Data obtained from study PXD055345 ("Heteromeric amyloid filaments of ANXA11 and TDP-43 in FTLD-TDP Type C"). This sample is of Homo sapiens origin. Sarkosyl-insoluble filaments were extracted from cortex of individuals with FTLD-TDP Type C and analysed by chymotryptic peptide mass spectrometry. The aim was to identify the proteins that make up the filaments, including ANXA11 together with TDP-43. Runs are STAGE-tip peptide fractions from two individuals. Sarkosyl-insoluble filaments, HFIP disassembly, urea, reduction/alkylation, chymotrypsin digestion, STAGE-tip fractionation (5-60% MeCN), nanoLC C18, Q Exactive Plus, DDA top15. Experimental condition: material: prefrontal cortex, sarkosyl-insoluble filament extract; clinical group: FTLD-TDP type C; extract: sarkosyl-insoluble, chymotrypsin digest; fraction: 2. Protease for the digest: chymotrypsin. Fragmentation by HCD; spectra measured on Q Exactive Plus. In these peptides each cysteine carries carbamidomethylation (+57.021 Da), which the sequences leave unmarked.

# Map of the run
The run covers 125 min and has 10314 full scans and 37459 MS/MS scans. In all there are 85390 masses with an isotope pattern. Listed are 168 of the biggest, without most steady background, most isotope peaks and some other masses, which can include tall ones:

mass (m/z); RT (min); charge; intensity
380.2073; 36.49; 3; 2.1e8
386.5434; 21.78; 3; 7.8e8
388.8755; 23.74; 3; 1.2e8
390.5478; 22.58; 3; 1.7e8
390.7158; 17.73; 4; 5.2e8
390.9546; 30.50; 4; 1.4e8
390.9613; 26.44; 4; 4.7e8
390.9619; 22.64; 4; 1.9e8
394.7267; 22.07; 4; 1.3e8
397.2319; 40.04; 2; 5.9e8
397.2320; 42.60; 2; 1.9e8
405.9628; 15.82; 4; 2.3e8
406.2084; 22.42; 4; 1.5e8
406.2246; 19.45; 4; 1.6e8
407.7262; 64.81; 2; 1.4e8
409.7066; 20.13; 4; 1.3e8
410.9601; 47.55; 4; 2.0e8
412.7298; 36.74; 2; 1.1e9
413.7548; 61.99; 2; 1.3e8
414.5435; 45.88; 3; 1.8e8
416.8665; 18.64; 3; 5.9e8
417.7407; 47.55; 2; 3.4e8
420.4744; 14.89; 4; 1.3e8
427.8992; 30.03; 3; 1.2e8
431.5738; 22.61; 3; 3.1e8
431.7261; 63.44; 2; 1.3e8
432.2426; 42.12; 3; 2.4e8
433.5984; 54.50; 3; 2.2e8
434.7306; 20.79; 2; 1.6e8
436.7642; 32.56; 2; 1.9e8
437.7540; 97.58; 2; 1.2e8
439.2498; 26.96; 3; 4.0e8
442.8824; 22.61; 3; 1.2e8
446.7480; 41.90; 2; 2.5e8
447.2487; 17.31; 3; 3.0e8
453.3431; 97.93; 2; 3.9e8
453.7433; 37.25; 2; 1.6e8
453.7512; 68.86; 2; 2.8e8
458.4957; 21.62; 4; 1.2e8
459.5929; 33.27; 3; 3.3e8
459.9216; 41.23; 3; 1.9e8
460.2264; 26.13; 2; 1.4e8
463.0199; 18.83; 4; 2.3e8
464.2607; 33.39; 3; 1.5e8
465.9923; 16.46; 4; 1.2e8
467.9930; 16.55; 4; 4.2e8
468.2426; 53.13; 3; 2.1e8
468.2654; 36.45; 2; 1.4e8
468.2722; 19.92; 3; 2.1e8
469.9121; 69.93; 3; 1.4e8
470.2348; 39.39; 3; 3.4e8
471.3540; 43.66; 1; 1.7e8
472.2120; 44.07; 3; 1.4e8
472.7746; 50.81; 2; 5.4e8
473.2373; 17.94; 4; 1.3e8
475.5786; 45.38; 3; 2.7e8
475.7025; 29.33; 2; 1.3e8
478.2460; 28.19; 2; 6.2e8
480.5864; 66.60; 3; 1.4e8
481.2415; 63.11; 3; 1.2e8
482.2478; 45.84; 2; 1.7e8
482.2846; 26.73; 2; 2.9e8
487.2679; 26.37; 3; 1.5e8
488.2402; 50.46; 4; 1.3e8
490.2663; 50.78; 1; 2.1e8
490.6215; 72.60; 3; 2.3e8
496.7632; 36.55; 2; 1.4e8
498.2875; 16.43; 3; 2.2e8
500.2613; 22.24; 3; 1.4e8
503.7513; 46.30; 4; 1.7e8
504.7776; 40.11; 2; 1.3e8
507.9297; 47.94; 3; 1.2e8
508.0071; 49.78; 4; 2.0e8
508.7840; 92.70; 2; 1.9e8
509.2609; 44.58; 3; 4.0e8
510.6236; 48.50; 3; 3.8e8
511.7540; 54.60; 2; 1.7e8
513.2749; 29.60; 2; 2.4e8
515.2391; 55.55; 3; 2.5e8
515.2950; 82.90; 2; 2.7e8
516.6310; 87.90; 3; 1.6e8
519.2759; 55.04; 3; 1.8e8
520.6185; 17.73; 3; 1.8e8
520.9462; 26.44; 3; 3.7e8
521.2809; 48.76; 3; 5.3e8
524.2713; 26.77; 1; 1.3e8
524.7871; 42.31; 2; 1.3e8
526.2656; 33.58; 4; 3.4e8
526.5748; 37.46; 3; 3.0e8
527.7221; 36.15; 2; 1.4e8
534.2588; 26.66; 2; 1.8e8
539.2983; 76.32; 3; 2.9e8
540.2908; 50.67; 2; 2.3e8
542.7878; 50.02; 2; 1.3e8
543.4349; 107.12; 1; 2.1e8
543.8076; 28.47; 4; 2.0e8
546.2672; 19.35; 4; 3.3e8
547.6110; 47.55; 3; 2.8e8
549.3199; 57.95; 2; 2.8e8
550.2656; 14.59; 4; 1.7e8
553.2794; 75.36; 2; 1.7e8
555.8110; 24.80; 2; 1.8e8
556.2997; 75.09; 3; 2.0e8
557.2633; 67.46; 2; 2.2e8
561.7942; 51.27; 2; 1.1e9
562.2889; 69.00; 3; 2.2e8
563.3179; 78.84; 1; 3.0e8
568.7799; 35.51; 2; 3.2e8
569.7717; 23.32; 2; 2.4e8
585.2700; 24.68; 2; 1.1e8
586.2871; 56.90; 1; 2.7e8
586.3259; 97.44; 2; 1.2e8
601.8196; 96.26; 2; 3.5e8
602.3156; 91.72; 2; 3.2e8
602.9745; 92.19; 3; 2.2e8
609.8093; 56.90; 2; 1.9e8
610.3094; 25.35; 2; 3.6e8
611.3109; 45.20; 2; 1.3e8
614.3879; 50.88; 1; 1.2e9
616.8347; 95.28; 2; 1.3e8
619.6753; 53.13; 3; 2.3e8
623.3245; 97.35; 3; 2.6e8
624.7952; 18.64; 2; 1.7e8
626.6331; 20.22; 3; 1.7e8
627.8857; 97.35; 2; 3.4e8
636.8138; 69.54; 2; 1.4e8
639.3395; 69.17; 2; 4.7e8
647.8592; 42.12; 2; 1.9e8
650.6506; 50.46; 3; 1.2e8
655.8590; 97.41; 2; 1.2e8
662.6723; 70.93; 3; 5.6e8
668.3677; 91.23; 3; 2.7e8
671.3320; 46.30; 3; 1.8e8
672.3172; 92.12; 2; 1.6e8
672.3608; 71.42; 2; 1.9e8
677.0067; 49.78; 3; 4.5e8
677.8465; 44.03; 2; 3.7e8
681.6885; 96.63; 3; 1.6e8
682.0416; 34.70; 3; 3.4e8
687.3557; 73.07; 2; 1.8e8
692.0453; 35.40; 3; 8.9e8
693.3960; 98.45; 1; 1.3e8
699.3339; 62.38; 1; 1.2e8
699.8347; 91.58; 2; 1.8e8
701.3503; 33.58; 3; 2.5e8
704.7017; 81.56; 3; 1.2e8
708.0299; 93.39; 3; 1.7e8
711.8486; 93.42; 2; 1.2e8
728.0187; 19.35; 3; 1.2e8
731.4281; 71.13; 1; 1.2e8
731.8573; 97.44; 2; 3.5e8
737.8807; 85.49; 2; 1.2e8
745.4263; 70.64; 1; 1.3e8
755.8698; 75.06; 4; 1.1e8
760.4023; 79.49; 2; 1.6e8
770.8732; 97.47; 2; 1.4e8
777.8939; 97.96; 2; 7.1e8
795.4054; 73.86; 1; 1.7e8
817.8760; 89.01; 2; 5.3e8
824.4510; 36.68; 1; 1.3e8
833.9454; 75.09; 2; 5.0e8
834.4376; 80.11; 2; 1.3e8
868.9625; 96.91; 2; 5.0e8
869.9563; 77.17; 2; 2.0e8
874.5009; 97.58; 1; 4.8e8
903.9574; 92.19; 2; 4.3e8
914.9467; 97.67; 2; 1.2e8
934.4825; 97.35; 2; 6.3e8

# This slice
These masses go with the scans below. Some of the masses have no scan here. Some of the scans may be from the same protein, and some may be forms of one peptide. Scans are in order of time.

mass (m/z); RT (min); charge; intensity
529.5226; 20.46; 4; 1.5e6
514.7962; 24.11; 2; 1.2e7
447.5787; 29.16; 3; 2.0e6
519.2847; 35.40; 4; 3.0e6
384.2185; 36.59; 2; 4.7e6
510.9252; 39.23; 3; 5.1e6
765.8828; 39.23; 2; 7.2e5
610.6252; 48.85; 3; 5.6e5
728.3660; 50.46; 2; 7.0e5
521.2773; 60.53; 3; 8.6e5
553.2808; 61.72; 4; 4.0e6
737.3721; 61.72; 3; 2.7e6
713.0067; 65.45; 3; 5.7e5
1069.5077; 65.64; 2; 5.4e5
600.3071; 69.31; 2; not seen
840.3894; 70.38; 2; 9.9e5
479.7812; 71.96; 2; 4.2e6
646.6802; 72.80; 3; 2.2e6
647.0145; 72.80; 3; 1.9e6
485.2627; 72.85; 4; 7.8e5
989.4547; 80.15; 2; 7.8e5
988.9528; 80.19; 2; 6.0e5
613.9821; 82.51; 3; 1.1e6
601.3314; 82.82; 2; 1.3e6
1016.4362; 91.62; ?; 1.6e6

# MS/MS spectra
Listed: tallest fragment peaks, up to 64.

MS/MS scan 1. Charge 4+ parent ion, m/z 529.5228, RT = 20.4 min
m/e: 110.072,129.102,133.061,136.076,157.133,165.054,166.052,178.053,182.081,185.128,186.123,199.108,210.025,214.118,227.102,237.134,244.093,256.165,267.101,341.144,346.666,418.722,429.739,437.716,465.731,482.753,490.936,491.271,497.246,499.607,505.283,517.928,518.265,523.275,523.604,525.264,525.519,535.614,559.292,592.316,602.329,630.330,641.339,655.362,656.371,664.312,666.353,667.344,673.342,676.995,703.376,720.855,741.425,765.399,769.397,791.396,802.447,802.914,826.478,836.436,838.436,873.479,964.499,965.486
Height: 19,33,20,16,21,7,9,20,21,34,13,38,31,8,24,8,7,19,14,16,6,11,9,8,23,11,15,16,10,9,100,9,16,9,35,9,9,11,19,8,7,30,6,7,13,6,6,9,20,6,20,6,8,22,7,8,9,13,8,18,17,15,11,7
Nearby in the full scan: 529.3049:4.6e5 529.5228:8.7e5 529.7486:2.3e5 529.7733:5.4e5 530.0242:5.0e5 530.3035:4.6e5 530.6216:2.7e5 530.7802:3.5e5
Shortlist:
#1 PENVAPRSGATAGAAGGRGKGAY: probable
Assigned peaks:
- y1, 182.081
- y8, 765.399
- y9, 836.436
- y9++, 418.722
- y11, 964.499
- y11++, 482.753
- y12++, 518.265
- y18++, 802.914
- y18+++, 535.614
- y19++, 838.436
- y19+++, 559.292
- y20+++, 592.316
- y21+++, 630.330
- y22+++, 673.342
- b2, 227.102
- b3, 341.144
- a2, 199.108
- prec-NH3++++, 525.264
- Y immonium, 136.076
- prec-NH3++++ isotope, 525.519

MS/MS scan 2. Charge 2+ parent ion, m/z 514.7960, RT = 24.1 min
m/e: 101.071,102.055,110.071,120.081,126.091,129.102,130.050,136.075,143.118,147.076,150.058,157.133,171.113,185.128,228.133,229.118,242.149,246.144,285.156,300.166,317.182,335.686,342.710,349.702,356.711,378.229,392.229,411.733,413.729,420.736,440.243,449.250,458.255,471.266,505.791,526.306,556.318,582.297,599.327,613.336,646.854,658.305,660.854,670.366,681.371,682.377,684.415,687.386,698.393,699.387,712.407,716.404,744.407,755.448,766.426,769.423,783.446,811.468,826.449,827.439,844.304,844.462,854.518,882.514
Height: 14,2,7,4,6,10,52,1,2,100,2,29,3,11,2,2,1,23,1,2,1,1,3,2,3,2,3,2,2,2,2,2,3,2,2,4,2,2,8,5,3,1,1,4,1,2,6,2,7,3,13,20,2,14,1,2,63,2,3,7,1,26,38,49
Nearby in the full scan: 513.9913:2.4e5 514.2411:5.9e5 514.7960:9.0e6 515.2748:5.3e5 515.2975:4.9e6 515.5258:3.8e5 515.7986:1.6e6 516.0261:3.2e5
Shortlist:
#1 ALQGRSVAVQ: confident
Assigned peaks:
- y1, 147.076
- y2, 246.144
- y3, 317.182
- y7, 716.404
- y8, 844.462
- b2, 185.128
- b5, 526.306
- b6, 613.336
- b7, 712.407
- b7++, 356.711
- b8, 783.446
- b8++, 392.229
- b9, 882.514
- y1-NH3, 130.050
- y2-H2O, 228.133
- y2-NH3, 229.118
- y7-H2O, 698.393
- y7-H2O++, 349.702
- y8-H2O, 826.449
- y8-NH3, 827.439
- y8-H2O++, 413.729
- b8-NH3, 766.426
- a2, 157.133
- a7, 684.415
- a8, 755.448
- a9, 854.518
- prec-H2O++, 505.791
- int. VA-CO, 143.118
- int. VA, 171.113
- int. LQ, 242.149
- Q immonium, 101.071

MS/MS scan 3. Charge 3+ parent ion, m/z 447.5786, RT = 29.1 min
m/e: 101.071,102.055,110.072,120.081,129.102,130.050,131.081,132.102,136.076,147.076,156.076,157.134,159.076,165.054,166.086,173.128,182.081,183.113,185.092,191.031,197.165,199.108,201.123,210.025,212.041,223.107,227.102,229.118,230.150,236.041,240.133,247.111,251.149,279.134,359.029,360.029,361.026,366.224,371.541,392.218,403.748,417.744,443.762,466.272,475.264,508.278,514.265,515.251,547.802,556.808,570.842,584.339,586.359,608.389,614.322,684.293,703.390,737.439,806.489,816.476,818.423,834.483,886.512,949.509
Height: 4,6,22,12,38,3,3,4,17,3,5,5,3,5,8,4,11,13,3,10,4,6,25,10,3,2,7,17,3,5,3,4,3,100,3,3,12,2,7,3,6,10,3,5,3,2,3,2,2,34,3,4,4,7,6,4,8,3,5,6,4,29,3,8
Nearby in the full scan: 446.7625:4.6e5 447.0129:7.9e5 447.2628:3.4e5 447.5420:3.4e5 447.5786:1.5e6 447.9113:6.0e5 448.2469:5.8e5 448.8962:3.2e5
Shortlist:
#1 IDPETKKHIPY: confident
Assigned peaks:
- y1, 182.081
- y2, 279.134
- y3, 392.218
- y7, 886.512
- y7++, 443.762
- y8++, 508.278
- y9++, 556.808
- y9+++, 371.541
- y10++, 614.322
- b2, 229.118
- b8, 949.509
- y9-H2O++, 547.802
- a2, 201.123
- int. PE-CO, 199.108
- int. PE, 227.102
- int. TK, 230.150
- int. HI, 251.149
- int. PETKK, 584.339
- E immonium, 102.055
- H immonium, 110.072
- Y immonium, 136.076

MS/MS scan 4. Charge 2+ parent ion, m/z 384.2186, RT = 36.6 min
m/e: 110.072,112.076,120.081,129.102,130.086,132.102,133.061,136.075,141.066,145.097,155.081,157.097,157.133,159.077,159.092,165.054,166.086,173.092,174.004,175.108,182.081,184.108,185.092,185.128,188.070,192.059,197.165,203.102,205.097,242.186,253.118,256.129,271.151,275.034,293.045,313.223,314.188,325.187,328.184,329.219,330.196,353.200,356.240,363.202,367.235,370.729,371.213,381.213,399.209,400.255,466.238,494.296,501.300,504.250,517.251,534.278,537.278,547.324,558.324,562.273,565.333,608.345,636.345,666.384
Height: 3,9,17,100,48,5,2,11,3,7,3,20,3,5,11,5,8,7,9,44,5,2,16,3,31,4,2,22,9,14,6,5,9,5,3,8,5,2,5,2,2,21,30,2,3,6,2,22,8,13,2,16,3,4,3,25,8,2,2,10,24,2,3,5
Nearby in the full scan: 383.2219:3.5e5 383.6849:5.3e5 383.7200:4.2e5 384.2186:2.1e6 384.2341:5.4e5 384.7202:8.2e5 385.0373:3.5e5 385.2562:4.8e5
Shortlist:
#1 TTALKSF: confident
Assigned peaks:
- y1, 166.086
- y2, 253.118
- y3, 381.213
- y4, 494.296
- y5, 565.333
- y6, 666.384
- b2, 203.102
- y3-H2O, 363.202
- y5-H2O, 547.324
- b2-H2O, 185.092
- b3-H2O, 256.129
- a2, 175.108
- int. ALK, 313.223
- int. LKS, 329.219
- int. ALKS, 400.255
- F immonium, 120.081

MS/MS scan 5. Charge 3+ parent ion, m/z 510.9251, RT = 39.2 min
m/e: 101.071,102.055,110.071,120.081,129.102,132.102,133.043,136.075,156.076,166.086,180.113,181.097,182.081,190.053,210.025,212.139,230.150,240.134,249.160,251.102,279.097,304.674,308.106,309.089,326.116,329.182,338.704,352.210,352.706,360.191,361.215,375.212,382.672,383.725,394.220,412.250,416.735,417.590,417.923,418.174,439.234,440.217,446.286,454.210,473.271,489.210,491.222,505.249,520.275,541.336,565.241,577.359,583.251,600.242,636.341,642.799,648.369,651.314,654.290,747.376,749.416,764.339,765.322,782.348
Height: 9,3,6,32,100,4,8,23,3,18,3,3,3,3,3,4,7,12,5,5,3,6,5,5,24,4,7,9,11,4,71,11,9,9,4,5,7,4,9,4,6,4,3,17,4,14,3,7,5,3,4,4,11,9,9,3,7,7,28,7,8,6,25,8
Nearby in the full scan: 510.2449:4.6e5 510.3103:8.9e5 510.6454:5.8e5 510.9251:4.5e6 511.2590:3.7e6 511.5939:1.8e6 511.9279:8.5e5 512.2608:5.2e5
Shortlist:
#1 TKKDYLQAEKCF: confident
Assigned peaks:
- y1, 166.086
- y2, 326.116
- y3, 454.210
- y4, 583.251
- y5, 654.290
- y6, 782.348
- y10++, 651.314
- b2, 230.150
- b4, 473.271
- b6, 749.416
- b6++, 375.212
- y2-H2O, 308.106
- y4-H2O, 565.241
- y6-H2O, 764.339
- y6-NH3, 765.322
- y6-H2O++, 382.672
- y10-NH3++, 642.799
- b2-H2O, 212.139
- prec-NH3+++, 505.249
- int. DY-CO, 251.102
- int. DY, 279.097
- int. AEK, 329.182
- int. EKC, 418.174
- int. AEKC, 489.210
- int. KDYL, 520.275
- Q immonium, 101.071
- E immonium, 102.055
- F immonium, 120.081
- C(cam) immonium, 133.043
- Y immonium, 136.075

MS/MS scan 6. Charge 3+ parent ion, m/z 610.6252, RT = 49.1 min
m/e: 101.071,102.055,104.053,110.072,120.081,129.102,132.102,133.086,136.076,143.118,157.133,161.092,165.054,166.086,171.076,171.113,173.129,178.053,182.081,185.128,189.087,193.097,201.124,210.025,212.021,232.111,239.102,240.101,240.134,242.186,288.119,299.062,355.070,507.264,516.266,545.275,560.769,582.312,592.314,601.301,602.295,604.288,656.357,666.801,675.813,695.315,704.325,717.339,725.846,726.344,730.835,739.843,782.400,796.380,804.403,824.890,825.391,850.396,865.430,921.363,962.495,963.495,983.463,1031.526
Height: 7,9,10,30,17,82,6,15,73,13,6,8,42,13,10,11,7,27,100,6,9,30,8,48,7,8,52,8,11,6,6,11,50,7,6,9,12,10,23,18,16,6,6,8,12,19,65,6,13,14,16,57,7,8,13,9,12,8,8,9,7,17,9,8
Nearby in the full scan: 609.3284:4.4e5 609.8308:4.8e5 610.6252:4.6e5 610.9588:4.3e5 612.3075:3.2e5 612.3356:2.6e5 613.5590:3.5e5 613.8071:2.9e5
Shortlist:
#1 RHTTELNMHTEGALGY: probable
Assigned peaks:
- y1, 182.081
- y2, 239.102
- b8, 983.463
- b9++, 560.769
- b11++, 675.813
- b12++, 704.325
- b13++, 739.843
- b14++, 796.380
- b15++, 824.890
- b12-H2O++, 695.315
- b13-H2O++, 730.835
- int. LG-CO, 143.118
- int. AL-CO, 157.133
- int. LG, 171.113
- int. AL, 185.128
- int. TEG, 288.119
- E immonium, 102.055
- M immonium, 104.053
- H immonium, 110.072
- Y immonium, 136.076
- b15++ isotope, 825.391

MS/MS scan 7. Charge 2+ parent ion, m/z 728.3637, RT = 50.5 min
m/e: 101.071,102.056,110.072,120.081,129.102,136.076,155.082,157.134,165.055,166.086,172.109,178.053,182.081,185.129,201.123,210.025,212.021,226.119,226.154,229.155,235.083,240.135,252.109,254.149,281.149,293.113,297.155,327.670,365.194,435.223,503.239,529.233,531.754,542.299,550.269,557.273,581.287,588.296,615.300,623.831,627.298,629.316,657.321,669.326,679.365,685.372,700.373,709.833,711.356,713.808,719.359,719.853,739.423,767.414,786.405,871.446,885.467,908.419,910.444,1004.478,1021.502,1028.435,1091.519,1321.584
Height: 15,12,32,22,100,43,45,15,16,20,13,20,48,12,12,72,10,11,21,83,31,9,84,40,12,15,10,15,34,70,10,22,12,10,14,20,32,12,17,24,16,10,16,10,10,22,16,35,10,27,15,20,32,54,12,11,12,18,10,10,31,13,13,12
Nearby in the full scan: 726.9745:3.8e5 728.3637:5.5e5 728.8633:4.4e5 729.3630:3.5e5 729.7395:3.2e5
Shortlist:
#1 NHINAKDDLPGVY: confident
Assigned peaks:
- y1, 182.081
- y2, 281.149
- y4, 435.223
- b2, 252.109
- b3, 365.194
- b5, 550.269
- b8, 908.419
- b9, 1021.502
- b11++, 588.296
- b2-NH3, 235.083
- b9-NH3, 1004.478
- b12-NH3++, 629.316
- prec-H2O++, 719.359
- prec-NH3++, 719.853
- int. PGV, 254.149
- H immonium, 110.072
- Y immonium, 136.076

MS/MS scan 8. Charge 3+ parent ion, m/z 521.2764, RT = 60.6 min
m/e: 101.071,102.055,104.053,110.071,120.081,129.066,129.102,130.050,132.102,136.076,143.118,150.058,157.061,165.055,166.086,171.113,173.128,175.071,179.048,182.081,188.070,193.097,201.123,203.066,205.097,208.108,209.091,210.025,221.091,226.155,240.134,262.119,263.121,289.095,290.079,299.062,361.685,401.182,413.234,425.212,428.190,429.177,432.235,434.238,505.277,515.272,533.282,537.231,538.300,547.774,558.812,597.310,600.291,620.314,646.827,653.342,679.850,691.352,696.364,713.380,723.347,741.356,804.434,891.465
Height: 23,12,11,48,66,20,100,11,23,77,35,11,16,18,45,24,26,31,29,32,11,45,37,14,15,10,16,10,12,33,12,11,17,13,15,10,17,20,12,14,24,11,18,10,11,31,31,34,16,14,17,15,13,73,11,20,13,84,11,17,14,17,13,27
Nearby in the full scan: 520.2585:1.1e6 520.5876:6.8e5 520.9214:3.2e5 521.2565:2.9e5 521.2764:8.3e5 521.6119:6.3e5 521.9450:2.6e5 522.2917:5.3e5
Shortlist:
#1 QPGYPKSIASTARW: confident
Assigned peaks:
- y1, 205.097
- y3, 432.235
- y4, 533.282
- y5, 620.314
- y6, 691.352
- y7, 804.434
- y8, 891.465
- y10++, 558.812
- b10++, 515.272
- b2-H2O, 208.108
- b2-NH3, 209.091
- b4-H2O, 428.190
- b4-NH3, 429.177
- b6-H2O, 653.342
- b7-NH3, 741.356
- a1, 101.071
- Y immonium, 136.076

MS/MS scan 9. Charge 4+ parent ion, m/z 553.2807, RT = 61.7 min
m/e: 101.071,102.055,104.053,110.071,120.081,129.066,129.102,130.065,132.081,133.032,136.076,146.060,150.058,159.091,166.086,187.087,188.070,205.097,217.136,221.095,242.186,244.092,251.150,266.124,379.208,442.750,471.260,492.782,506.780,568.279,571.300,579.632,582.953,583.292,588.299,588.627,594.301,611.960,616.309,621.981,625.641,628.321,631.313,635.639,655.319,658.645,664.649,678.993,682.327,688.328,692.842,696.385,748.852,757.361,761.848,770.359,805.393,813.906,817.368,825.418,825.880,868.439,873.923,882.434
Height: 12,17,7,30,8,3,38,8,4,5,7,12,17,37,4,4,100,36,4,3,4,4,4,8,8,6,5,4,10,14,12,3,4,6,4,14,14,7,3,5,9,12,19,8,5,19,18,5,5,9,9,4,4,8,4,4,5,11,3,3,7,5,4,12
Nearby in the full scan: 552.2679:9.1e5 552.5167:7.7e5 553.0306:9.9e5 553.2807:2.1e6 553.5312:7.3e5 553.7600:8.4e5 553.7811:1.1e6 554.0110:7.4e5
Shortlist:
#1 IKTRQEQGAENEELHQLW at M+1: confident
Assigned peaks:
- y1, 205.097
- y4, 583.292
- y5, 696.385
- y6, 825.418
- b2, 242.186
- b7++, 442.750
- b8++, 471.260
- b9++, 506.780
- b10++, 571.300
- b11++, 628.321
- b12++, 692.842
- b13++, 757.361
- b14++, 813.906
- b15++, 882.434
- b15+++, 588.627
- b16+++, 631.313
- y1-H2O, 187.087
- b13-NH3++, 748.852
- b14-NH3++, 805.393
- b15-NH3++, 873.923
- int. LHQ, 379.208
- Q immonium, 101.071
- E immonium, 102.055
- H immonium, 110.071
- W immonium, 159.091

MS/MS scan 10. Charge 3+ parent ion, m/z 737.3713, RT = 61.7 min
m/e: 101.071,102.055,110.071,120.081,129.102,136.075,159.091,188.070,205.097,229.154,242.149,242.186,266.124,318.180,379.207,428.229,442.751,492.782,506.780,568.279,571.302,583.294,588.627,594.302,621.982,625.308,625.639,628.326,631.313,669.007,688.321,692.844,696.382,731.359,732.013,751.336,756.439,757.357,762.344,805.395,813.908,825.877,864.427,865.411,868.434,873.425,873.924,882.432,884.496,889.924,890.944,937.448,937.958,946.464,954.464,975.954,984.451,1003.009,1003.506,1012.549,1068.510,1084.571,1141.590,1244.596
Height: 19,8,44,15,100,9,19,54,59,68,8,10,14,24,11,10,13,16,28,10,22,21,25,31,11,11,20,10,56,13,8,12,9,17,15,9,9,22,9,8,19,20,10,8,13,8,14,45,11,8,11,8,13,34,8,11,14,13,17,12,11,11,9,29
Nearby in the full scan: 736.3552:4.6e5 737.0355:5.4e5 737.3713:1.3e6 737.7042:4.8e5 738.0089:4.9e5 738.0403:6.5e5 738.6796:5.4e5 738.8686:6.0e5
Shortlist:
#1 IKTRQEQGAENEELHQLW at M+1: confident
Assigned peaks:
- y1, 205.097
- y2, 318.180
- y4, 583.294
- y5, 696.382
- y7, 954.464
- y8, 1068.510
- y16++, 984.451
- b2, 242.186
- b6, 756.439
- b7, 884.496
- b7++, 442.751
- b9, 1012.549
- b9++, 506.780
- b10, 1141.590
- b10++, 571.302
- b11++, 628.326
- b12++, 692.844
- b13++, 757.357
- b14++, 813.908
- b15++, 882.432
- b16++, 946.464
- b17++, 1003.009
- y3-H2O, 428.229
- y7-NH3, 937.448
- y16-NH3++, 975.954
- b14-NH3++, 805.395
- b15-H2O++, 873.425
- b15-NH3++, 873.924
- b16-NH3++, 937.958
- prec-NH3+++, 731.359
- int. QL, 242.149
- int. HQ, 266.124
- int. LHQ, 379.207
- Q immonium, 101.071
- E immonium, 102.055
- H immonium, 110.071
- W immonium, 159.091
- b17++ isotope, 1003.506

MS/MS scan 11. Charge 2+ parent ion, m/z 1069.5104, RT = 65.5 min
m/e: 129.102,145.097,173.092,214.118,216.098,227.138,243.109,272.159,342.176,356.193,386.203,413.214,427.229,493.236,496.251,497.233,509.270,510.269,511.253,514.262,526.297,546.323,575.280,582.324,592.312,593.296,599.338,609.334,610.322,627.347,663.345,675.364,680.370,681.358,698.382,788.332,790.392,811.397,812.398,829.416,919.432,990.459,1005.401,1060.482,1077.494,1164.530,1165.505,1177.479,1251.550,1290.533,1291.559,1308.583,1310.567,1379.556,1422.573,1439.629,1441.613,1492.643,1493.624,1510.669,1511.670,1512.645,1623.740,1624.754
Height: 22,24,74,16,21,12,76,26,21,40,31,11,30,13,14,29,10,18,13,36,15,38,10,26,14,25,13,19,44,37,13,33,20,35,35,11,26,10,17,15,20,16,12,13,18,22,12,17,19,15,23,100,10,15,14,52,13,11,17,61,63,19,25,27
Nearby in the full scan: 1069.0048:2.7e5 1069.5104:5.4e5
Shortlist:
#1 TAVNQLAMGSSSAEDEKNTAL at M+1: confident
Assigned peaks:
- y5, 546.323
- y6, 675.364
- y7, 790.392
- y8, 919.432
- y9, 990.459
- y10, 1077.494
- y11, 1164.530
- y12, 1251.550
- y13, 1308.583
- y14, 1439.629
- y15, 1510.669
- y16, 1623.740
- b2, 173.092
- b3, 272.159
- b4, 386.203
- b5, 514.262
- b6, 627.347
- b7, 698.382
- b8, 829.416
- y13-NH3, 1291.559
- y15-H2O, 1492.643
- y15-NH3, 1493.624
- b5-H2O, 496.251
- b5-NH3, 497.233
- b6-H2O, 609.334
- b6-NH3, 610.322
- b7-H2O, 680.370
- b7-NH3, 681.358
- b8-H2O, 811.397
- b8-NH3, 812.398
- a2, 145.097
- prec-NH3++, 1060.482
- int. VN, 214.118
- int. NT, 216.098
- int. NQ, 243.109
- int. VNQ, 342.176
- int. NQL, 356.193
- int. AVNQ, 413.214
- int. NQLA, 427.229
- y15 isotope, 1511.670
- y16 isotope, 1624.754

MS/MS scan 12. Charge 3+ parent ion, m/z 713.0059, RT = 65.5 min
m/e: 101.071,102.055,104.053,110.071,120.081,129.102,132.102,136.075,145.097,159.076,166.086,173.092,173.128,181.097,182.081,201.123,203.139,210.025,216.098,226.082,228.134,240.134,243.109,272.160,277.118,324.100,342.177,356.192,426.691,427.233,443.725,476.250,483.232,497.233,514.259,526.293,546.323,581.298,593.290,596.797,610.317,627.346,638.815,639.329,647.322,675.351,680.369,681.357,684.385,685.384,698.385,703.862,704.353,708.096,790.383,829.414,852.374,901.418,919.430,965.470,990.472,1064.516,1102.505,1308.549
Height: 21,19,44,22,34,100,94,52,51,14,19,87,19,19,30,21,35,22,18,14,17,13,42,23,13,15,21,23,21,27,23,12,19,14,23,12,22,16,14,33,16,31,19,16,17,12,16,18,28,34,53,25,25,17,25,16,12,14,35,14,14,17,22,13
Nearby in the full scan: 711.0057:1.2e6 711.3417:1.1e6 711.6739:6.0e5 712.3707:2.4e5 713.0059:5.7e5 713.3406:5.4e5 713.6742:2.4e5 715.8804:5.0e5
Shortlist:
#1 TAVNQLAMGSSSAEDEKNTAL: confident
Assigned peaks:
- y1, 132.102
- y2, 203.139
- y5, 546.323
- y7, 790.383
- y8, 919.430
- y9, 990.472
- b2, 173.092
- b3, 272.160
- b5, 514.259
- b6, 627.346
- b7, 698.385
- b8, 829.414
- y8-H2O, 901.418
- b5-NH3, 497.233
- b6-NH3, 610.317
- b7-H2O, 680.369
- b7-NH3, 681.357
- a2, 145.097
- int. VNQ, 342.177
- int. NQL, 356.192
- Q immonium, 101.071
- E immonium, 102.055
- M immonium, 104.053

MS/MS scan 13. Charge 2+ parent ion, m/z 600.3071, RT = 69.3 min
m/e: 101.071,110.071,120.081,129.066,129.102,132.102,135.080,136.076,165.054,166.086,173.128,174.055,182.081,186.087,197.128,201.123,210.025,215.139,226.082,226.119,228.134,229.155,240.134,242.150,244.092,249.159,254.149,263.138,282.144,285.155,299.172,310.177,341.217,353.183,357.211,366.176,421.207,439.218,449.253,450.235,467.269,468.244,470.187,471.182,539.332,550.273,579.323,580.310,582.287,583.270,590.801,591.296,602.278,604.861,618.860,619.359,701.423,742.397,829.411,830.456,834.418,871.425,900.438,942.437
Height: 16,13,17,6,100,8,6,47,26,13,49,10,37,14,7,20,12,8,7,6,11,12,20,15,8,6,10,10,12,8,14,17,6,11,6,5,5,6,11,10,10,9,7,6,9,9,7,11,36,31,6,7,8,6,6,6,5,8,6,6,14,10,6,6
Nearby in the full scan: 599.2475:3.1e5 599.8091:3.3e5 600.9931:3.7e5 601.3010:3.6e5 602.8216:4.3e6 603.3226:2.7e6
Shortlist:
#1 QGLANLYEKY at M+1: confident
Assigned peaks:
- y1, 182.081
- y2, 310.177
- y3, 439.218
- y4, 602.278
- y6, 829.411
- y7, 900.438
- b2, 186.087
- b3, 299.172
- y3-H2O, 421.207
- b3-NH3, 282.144
- b4-NH3, 353.183
- b6-H2O, 579.323
- b6-NH3, 580.310
- b7-H2O, 742.397
- b8-H2O, 871.425
- a1, 101.071
- prec-H2O++, 590.801
- prec-NH3++, 591.296
- int. GLA, 242.150
- Y immonium, 136.076

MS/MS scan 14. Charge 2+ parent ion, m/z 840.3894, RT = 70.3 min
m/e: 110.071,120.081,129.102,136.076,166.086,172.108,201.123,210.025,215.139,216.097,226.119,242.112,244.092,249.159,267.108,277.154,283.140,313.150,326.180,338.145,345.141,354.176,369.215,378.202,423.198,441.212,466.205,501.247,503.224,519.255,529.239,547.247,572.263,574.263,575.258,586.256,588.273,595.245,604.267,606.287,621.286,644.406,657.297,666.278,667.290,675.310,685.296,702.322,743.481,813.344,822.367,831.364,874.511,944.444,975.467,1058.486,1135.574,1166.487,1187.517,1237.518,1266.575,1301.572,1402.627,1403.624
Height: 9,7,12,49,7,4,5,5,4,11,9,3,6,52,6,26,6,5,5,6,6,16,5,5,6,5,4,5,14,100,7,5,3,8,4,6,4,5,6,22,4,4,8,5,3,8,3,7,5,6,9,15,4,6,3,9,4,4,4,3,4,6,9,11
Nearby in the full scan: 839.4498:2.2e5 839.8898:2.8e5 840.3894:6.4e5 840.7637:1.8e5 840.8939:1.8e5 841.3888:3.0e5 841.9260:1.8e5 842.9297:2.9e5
Shortlist:
#1 YLTNENIEQAHEAF at M+1: confident
Assigned peaks:
- y1, 166.086
- y4, 503.224
- y5, 574.263
- y6, 702.322
- y7, 831.364
- y8, 944.444
- y9, 1058.486
- y10, 1187.517
- y11, 1301.572
- y12, 1402.627
- b2, 277.154
- b3, 378.202
- b5, 621.286
- y6-NH3, 685.296
- y7-H2O, 813.344
- b5-NH3, 604.267
- a2, 249.159
- int. LT, 215.139
- int. TN, 216.097
- int. NE, 244.092
- int. HE, 267.108
- int. AHE, 338.145
- int. TNE, 345.141
- int. EQAH, 466.205
- H immonium, 110.071
- F immonium, 120.081
- Y immonium, 136.076
- y12 isotope, 1403.624

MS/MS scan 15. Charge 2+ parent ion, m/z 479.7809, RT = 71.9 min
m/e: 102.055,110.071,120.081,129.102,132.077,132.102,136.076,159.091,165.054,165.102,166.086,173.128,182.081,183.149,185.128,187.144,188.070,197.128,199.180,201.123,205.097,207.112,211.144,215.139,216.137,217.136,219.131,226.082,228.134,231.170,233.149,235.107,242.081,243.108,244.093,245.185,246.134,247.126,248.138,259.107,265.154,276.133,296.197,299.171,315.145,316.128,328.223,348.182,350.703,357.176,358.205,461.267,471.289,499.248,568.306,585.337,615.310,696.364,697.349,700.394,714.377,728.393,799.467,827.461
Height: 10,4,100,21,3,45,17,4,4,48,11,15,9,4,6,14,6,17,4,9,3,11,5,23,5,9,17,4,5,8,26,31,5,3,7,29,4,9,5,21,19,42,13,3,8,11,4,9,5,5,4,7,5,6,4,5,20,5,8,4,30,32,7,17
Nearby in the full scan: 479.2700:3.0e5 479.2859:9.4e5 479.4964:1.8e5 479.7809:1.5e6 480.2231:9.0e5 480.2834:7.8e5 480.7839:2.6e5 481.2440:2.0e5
Shortlist:
#1 SKAALNELL: probable
Assigned peaks:
- y1, 132.102
- y2, 245.185
- b2, 216.137
- b4, 358.205
- b5, 471.289
- b6, 585.337
- b7, 714.377
- b8, 827.461
- b6-NH3, 568.306
- b7-H2O, 696.364
- b7-NH3, 697.349
- a8, 799.467
- E immonium, 102.055

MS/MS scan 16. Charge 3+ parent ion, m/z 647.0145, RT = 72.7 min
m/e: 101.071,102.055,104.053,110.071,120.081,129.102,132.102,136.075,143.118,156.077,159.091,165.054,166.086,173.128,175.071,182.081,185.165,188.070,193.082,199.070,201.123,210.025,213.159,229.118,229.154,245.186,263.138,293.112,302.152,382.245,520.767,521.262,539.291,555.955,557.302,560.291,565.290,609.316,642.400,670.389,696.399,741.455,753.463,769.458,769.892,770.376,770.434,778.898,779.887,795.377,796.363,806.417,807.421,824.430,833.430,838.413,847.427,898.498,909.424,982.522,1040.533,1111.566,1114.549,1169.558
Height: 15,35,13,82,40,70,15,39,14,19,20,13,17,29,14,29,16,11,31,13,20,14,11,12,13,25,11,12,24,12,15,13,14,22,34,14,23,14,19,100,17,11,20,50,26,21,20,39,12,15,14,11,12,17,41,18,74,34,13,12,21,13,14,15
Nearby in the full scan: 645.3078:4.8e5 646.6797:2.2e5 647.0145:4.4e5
Shortlist:
#1 ERALSIVESEQDKAHIL at M+1: confident
Assigned peaks:
- y1, 132.102
- y2, 245.186
- y3, 382.245
- y6, 696.399
- y9, 1040.533
- y9++, 520.767
- b5, 557.302
- b6, 670.389
- b7, 769.458
- b8, 898.498
- b14++, 778.898
- b15++, 847.427
- b5-H2O, 539.291
- b14-H2O++, 769.892
- b14-NH3++, 770.376
- b15-H2O++, 838.413
- a1, 102.055
- int. LS-CO, 173.128
- int. IV-CO, 185.165
- int. LS, 201.123
- int. IV, 213.159
- int. VE, 229.118
- Q immonium, 101.071
- H immonium, 110.071

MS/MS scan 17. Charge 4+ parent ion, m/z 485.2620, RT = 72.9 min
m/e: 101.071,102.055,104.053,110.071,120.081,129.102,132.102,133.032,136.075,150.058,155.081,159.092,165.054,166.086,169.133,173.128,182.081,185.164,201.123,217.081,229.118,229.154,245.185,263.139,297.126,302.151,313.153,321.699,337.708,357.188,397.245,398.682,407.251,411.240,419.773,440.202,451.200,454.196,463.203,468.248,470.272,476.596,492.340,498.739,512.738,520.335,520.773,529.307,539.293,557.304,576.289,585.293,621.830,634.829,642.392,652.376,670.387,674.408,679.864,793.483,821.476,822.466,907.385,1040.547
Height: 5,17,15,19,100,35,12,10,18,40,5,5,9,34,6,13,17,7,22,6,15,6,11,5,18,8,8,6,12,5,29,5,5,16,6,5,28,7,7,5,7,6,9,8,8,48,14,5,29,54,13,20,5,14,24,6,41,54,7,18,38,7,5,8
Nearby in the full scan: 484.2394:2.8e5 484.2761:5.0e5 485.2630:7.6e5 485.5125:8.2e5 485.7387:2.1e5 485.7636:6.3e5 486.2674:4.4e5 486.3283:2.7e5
Shortlist:
#1 ERALSIVESEQDKAHIL: confident
Assigned peaks:
- y1, 132.102
- y2, 245.185
- y9++, 520.773
- y10++, 585.293
- y11++, 634.829
- b3, 357.188
- b4, 470.272
- b5, 557.304
- b6, 670.387
- y8-H2O++, 468.248
- y10-H2O++, 576.289
- b5-H2O, 539.293
- b6-H2O, 652.376
- a1, 102.055
- a5, 529.307
- a6, 642.392
- Q immonium, 101.071
- H immonium, 110.071

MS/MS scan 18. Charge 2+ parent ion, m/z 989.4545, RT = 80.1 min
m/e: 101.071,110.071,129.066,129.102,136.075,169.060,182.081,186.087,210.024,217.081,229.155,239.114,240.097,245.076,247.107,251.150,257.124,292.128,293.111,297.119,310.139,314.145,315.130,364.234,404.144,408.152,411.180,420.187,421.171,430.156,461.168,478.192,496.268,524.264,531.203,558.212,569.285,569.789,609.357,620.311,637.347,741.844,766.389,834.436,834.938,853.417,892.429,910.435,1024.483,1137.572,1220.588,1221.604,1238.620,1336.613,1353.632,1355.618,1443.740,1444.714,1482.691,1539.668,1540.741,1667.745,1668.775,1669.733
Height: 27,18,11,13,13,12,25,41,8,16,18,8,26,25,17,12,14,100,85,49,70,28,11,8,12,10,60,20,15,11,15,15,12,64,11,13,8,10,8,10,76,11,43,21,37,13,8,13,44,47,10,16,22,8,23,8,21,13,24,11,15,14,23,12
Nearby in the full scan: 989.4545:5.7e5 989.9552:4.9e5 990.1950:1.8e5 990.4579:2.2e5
Shortlist:
#1 CLHLIESGNLTDEGQQY at M+1: confident
Assigned peaks:
- y1, 182.081
- y2, 310.139
- b3, 411.180
- b4, 524.264
- b5, 637.347
- b6, 766.389
- b7, 853.417
- b8, 910.435
- b9, 1024.483
- b10, 1137.572
- b10++, 569.285
- b11, 1238.620
- b12, 1353.632
- b13, 1482.691
- b13++, 741.844
- b15, 1667.745
- y2-H2O, 292.128
- y2-NH3, 293.111
- y3-H2O, 420.187
- y3-NH3, 421.171
- y4-NH3, 478.192
- b8-H2O, 892.429
- b11-H2O, 1220.588
- b11-NH3, 1221.604
- b12-NH3, 1336.613
- a4, 496.268
- int. GQ, 186.087
- int. ES, 217.081
- int. DE, 245.076
- int. LH, 251.150
- int. QQ, 257.124
- int. EGQ-H2O, 297.119
- int. GQQ, 314.145
- int. EGQ, 315.130
- int. LHL, 364.234
- int. DEGQ, 430.156
- Q immonium, 101.071
- H immonium, 110.071
- Y immonium, 136.075
- b10++ isotope, 569.789

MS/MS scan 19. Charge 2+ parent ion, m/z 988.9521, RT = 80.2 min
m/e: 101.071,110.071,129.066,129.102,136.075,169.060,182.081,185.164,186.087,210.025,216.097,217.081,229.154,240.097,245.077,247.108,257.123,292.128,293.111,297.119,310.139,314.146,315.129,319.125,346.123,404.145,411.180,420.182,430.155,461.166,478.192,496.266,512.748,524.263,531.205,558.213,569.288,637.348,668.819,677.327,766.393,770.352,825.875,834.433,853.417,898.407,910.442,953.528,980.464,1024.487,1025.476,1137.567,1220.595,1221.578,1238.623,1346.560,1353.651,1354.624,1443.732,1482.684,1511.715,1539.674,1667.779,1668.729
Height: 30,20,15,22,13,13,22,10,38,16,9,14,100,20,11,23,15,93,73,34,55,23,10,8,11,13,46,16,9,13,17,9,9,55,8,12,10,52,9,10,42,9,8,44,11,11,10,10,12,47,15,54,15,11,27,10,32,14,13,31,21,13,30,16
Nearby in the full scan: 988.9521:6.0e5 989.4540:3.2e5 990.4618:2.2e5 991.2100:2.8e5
Shortlist:
#1 CLHLIESGNLTDEGQQY: confident
Assigned peaks:
- y1, 182.081
- y2, 310.139
- b3, 411.180
- b4, 524.263
- b5, 637.348
- b6, 766.393
- b7, 853.417
- b8, 910.442
- b9, 1024.487
- b9++, 512.748
- b10, 1137.567
- b10++, 569.288
- b11, 1238.623
- b12, 1353.651
- b12++, 677.327
- b13, 1482.684
- b14++, 770.352
- b15, 1667.779
- b16++, 898.407
- y2-H2O, 292.128
- y2-NH3, 293.111
- y4-NH3, 478.192
- b11-H2O, 1220.595
- b11-NH3, 1221.578
- b12-NH3++, 668.819
- b15-NH3++, 825.875
- a4, 496.266
- int. GQ, 186.087
- int. ES, 217.081
- int. DE, 245.077
- int. QQ, 257.123
- int. EGQ-H2O, 297.119
- int. GQQ, 314.146
- int. EGQ, 315.129
- int. TDE, 346.123
- int. DEGQ, 430.155
- Q immonium, 101.071
- H immonium, 110.071
- Y immonium, 136.075

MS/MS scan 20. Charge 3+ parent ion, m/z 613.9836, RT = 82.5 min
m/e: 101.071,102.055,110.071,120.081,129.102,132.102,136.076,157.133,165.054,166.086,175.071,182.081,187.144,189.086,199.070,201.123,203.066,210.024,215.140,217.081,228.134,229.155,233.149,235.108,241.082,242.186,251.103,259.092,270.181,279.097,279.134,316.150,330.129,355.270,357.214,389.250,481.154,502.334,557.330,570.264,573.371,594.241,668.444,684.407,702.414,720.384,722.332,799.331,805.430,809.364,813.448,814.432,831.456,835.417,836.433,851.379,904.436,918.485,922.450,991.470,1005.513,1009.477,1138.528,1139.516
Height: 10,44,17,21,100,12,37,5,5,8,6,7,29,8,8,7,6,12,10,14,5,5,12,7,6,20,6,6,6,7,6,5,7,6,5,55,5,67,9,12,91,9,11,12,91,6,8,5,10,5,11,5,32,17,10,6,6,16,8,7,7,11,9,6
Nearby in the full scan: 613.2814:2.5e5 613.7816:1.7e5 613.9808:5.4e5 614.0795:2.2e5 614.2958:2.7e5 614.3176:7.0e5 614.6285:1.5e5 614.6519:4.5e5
Shortlist:
#1 IKLSDYDSSEEAIRTL: confident
Assigned peaks:
- y1, 132.102
- y2, 233.149
- y3, 389.250
- y4, 502.334
- y5, 573.371
- y6, 702.414
- y7, 831.456
- y8, 918.485
- y9, 1005.513
- b2, 242.186
- b3, 355.270
- b5, 557.330
- b7, 835.417
- b8, 922.450
- b9, 1009.477
- b10, 1138.528
- y2-H2O, 215.140
- y6-H2O, 684.407
- y7-H2O, 813.448
- y7-NH3, 814.432
- b8-H2O, 904.436
- b9-H2O, 991.470
- int. SS, 175.071
- int. SE-CO, 189.086
- int. SE-H2O, 199.070
- int. LS, 201.123
- int. SD, 203.066
- int. SE, 217.081
- int. EE-H2O, 241.082
- int. DY-CO, 251.103
- int. EE, 259.092
- int. DY, 279.097
- int. LSD, 316.150
- int. EEA, 330.129
- int. SDYD, 481.154
- E immonium, 102.055
- Y immonium, 136.076

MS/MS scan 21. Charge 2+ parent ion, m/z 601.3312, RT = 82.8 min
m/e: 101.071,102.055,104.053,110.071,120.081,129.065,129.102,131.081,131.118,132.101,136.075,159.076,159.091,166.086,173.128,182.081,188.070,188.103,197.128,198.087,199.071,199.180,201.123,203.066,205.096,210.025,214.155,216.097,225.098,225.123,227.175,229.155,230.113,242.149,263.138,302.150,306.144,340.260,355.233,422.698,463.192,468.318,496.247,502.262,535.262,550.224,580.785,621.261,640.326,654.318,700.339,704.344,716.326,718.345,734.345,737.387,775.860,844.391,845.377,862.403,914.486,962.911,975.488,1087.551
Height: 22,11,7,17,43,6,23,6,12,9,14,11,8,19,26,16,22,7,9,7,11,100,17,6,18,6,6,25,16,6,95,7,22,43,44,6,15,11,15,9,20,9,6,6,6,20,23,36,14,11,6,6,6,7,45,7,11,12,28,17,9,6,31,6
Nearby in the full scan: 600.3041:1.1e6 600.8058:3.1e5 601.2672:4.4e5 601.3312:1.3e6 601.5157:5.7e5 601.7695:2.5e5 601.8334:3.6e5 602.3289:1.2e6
Shortlist:
#1 LLLQIASHSGY: confident
Assigned peaks:
- y1, 182.081
- y4, 463.192
- y5, 550.224
- y6, 621.261
- y7, 734.345
- y8, 862.403
- y9, 975.488
- b2, 227.175
- b3, 340.260
- b4, 468.318
- y8-H2O, 844.391
- y8-NH3, 845.377
- y8-H2O++, 422.698
- a2, 199.180
- int. AS-CO, 131.081
- int. AS, 159.076
- int. LQ-CO, 214.155
- int. SH, 225.098
- int. LQ, 242.149
- int. LLQ, 355.233
- Q immonium, 101.071
- H immonium, 110.071
- Y immonium, 136.075

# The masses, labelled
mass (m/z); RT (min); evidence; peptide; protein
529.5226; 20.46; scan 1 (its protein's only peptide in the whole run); PENVAPRSGATAGAAGGRGKGAY; CCT4 (rests on one peptide)
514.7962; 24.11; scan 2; ALQGRSVAVQ; SKIC3
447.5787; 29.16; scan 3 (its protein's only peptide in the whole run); IDPETKKHIPY; CSNK1G1 (or a close relative) (rests on one peptide)
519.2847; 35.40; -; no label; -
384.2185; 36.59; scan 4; TTALKSF; SKIC3
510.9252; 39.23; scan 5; TKKDYLQAEKCF; SKIC3
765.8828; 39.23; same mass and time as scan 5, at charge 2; TKKDYLQAEKCF; SKIC3
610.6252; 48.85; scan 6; RHTTELNMHTEGALGY; SKIC3
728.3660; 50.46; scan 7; NHINAKDDLPGVY; SKIC3
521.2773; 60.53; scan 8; QPGYPKSIASTARW; SKIC3
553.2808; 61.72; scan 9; IKTRQEQGAENEELHQLW at M+1; SKIC3
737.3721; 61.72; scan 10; IKTRQEQGAENEELHQLW at M+1; SKIC3
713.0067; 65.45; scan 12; TAVNQLAMGSSSAEDEKNTAL; SKIC3
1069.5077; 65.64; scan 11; TAVNQLAMGSSSAEDEKNTAL at M+1; SKIC3
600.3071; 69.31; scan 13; QGLANLYEKY at M+1; SKIC3
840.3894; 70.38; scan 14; YLTNENIEQAHEAF at M+1; SKIC3
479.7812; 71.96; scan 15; SKAALNELL; SKIC3
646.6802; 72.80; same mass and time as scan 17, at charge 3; ERALSIVESEQDKAHIL; SKIC3
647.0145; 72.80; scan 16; ERALSIVESEQDKAHIL at M+1; SKIC3
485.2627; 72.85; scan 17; ERALSIVESEQDKAHIL; SKIC3
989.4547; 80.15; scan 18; CLHLIESGNLTDEGQQY at M+1; SKIC3
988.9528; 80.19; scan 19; CLHLIESGNLTDEGQQY; SKIC3
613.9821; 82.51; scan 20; IKLSDYDSSEEAIRTL; SKIC3
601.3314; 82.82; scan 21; LLLQIASHSGY; FUNDC1
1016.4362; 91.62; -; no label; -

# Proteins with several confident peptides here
- Scans 2, 4, 5, 6, 7, 8, 9, 10, 11, 12, 13, 14, 15, 16, 17, 18, 19 and 20: 14 peptides of Superkiller complex protein 3 (SKIC3, Q6PGP7). These scans cover residues 78-100, 143-160, 244-260, 361-376, 432-443, 615-621, 871-884, 918-933, 1075-1091, 1141-1149, 1170-1179, 1236-1256 and 1511-1524 of its 1564 residues.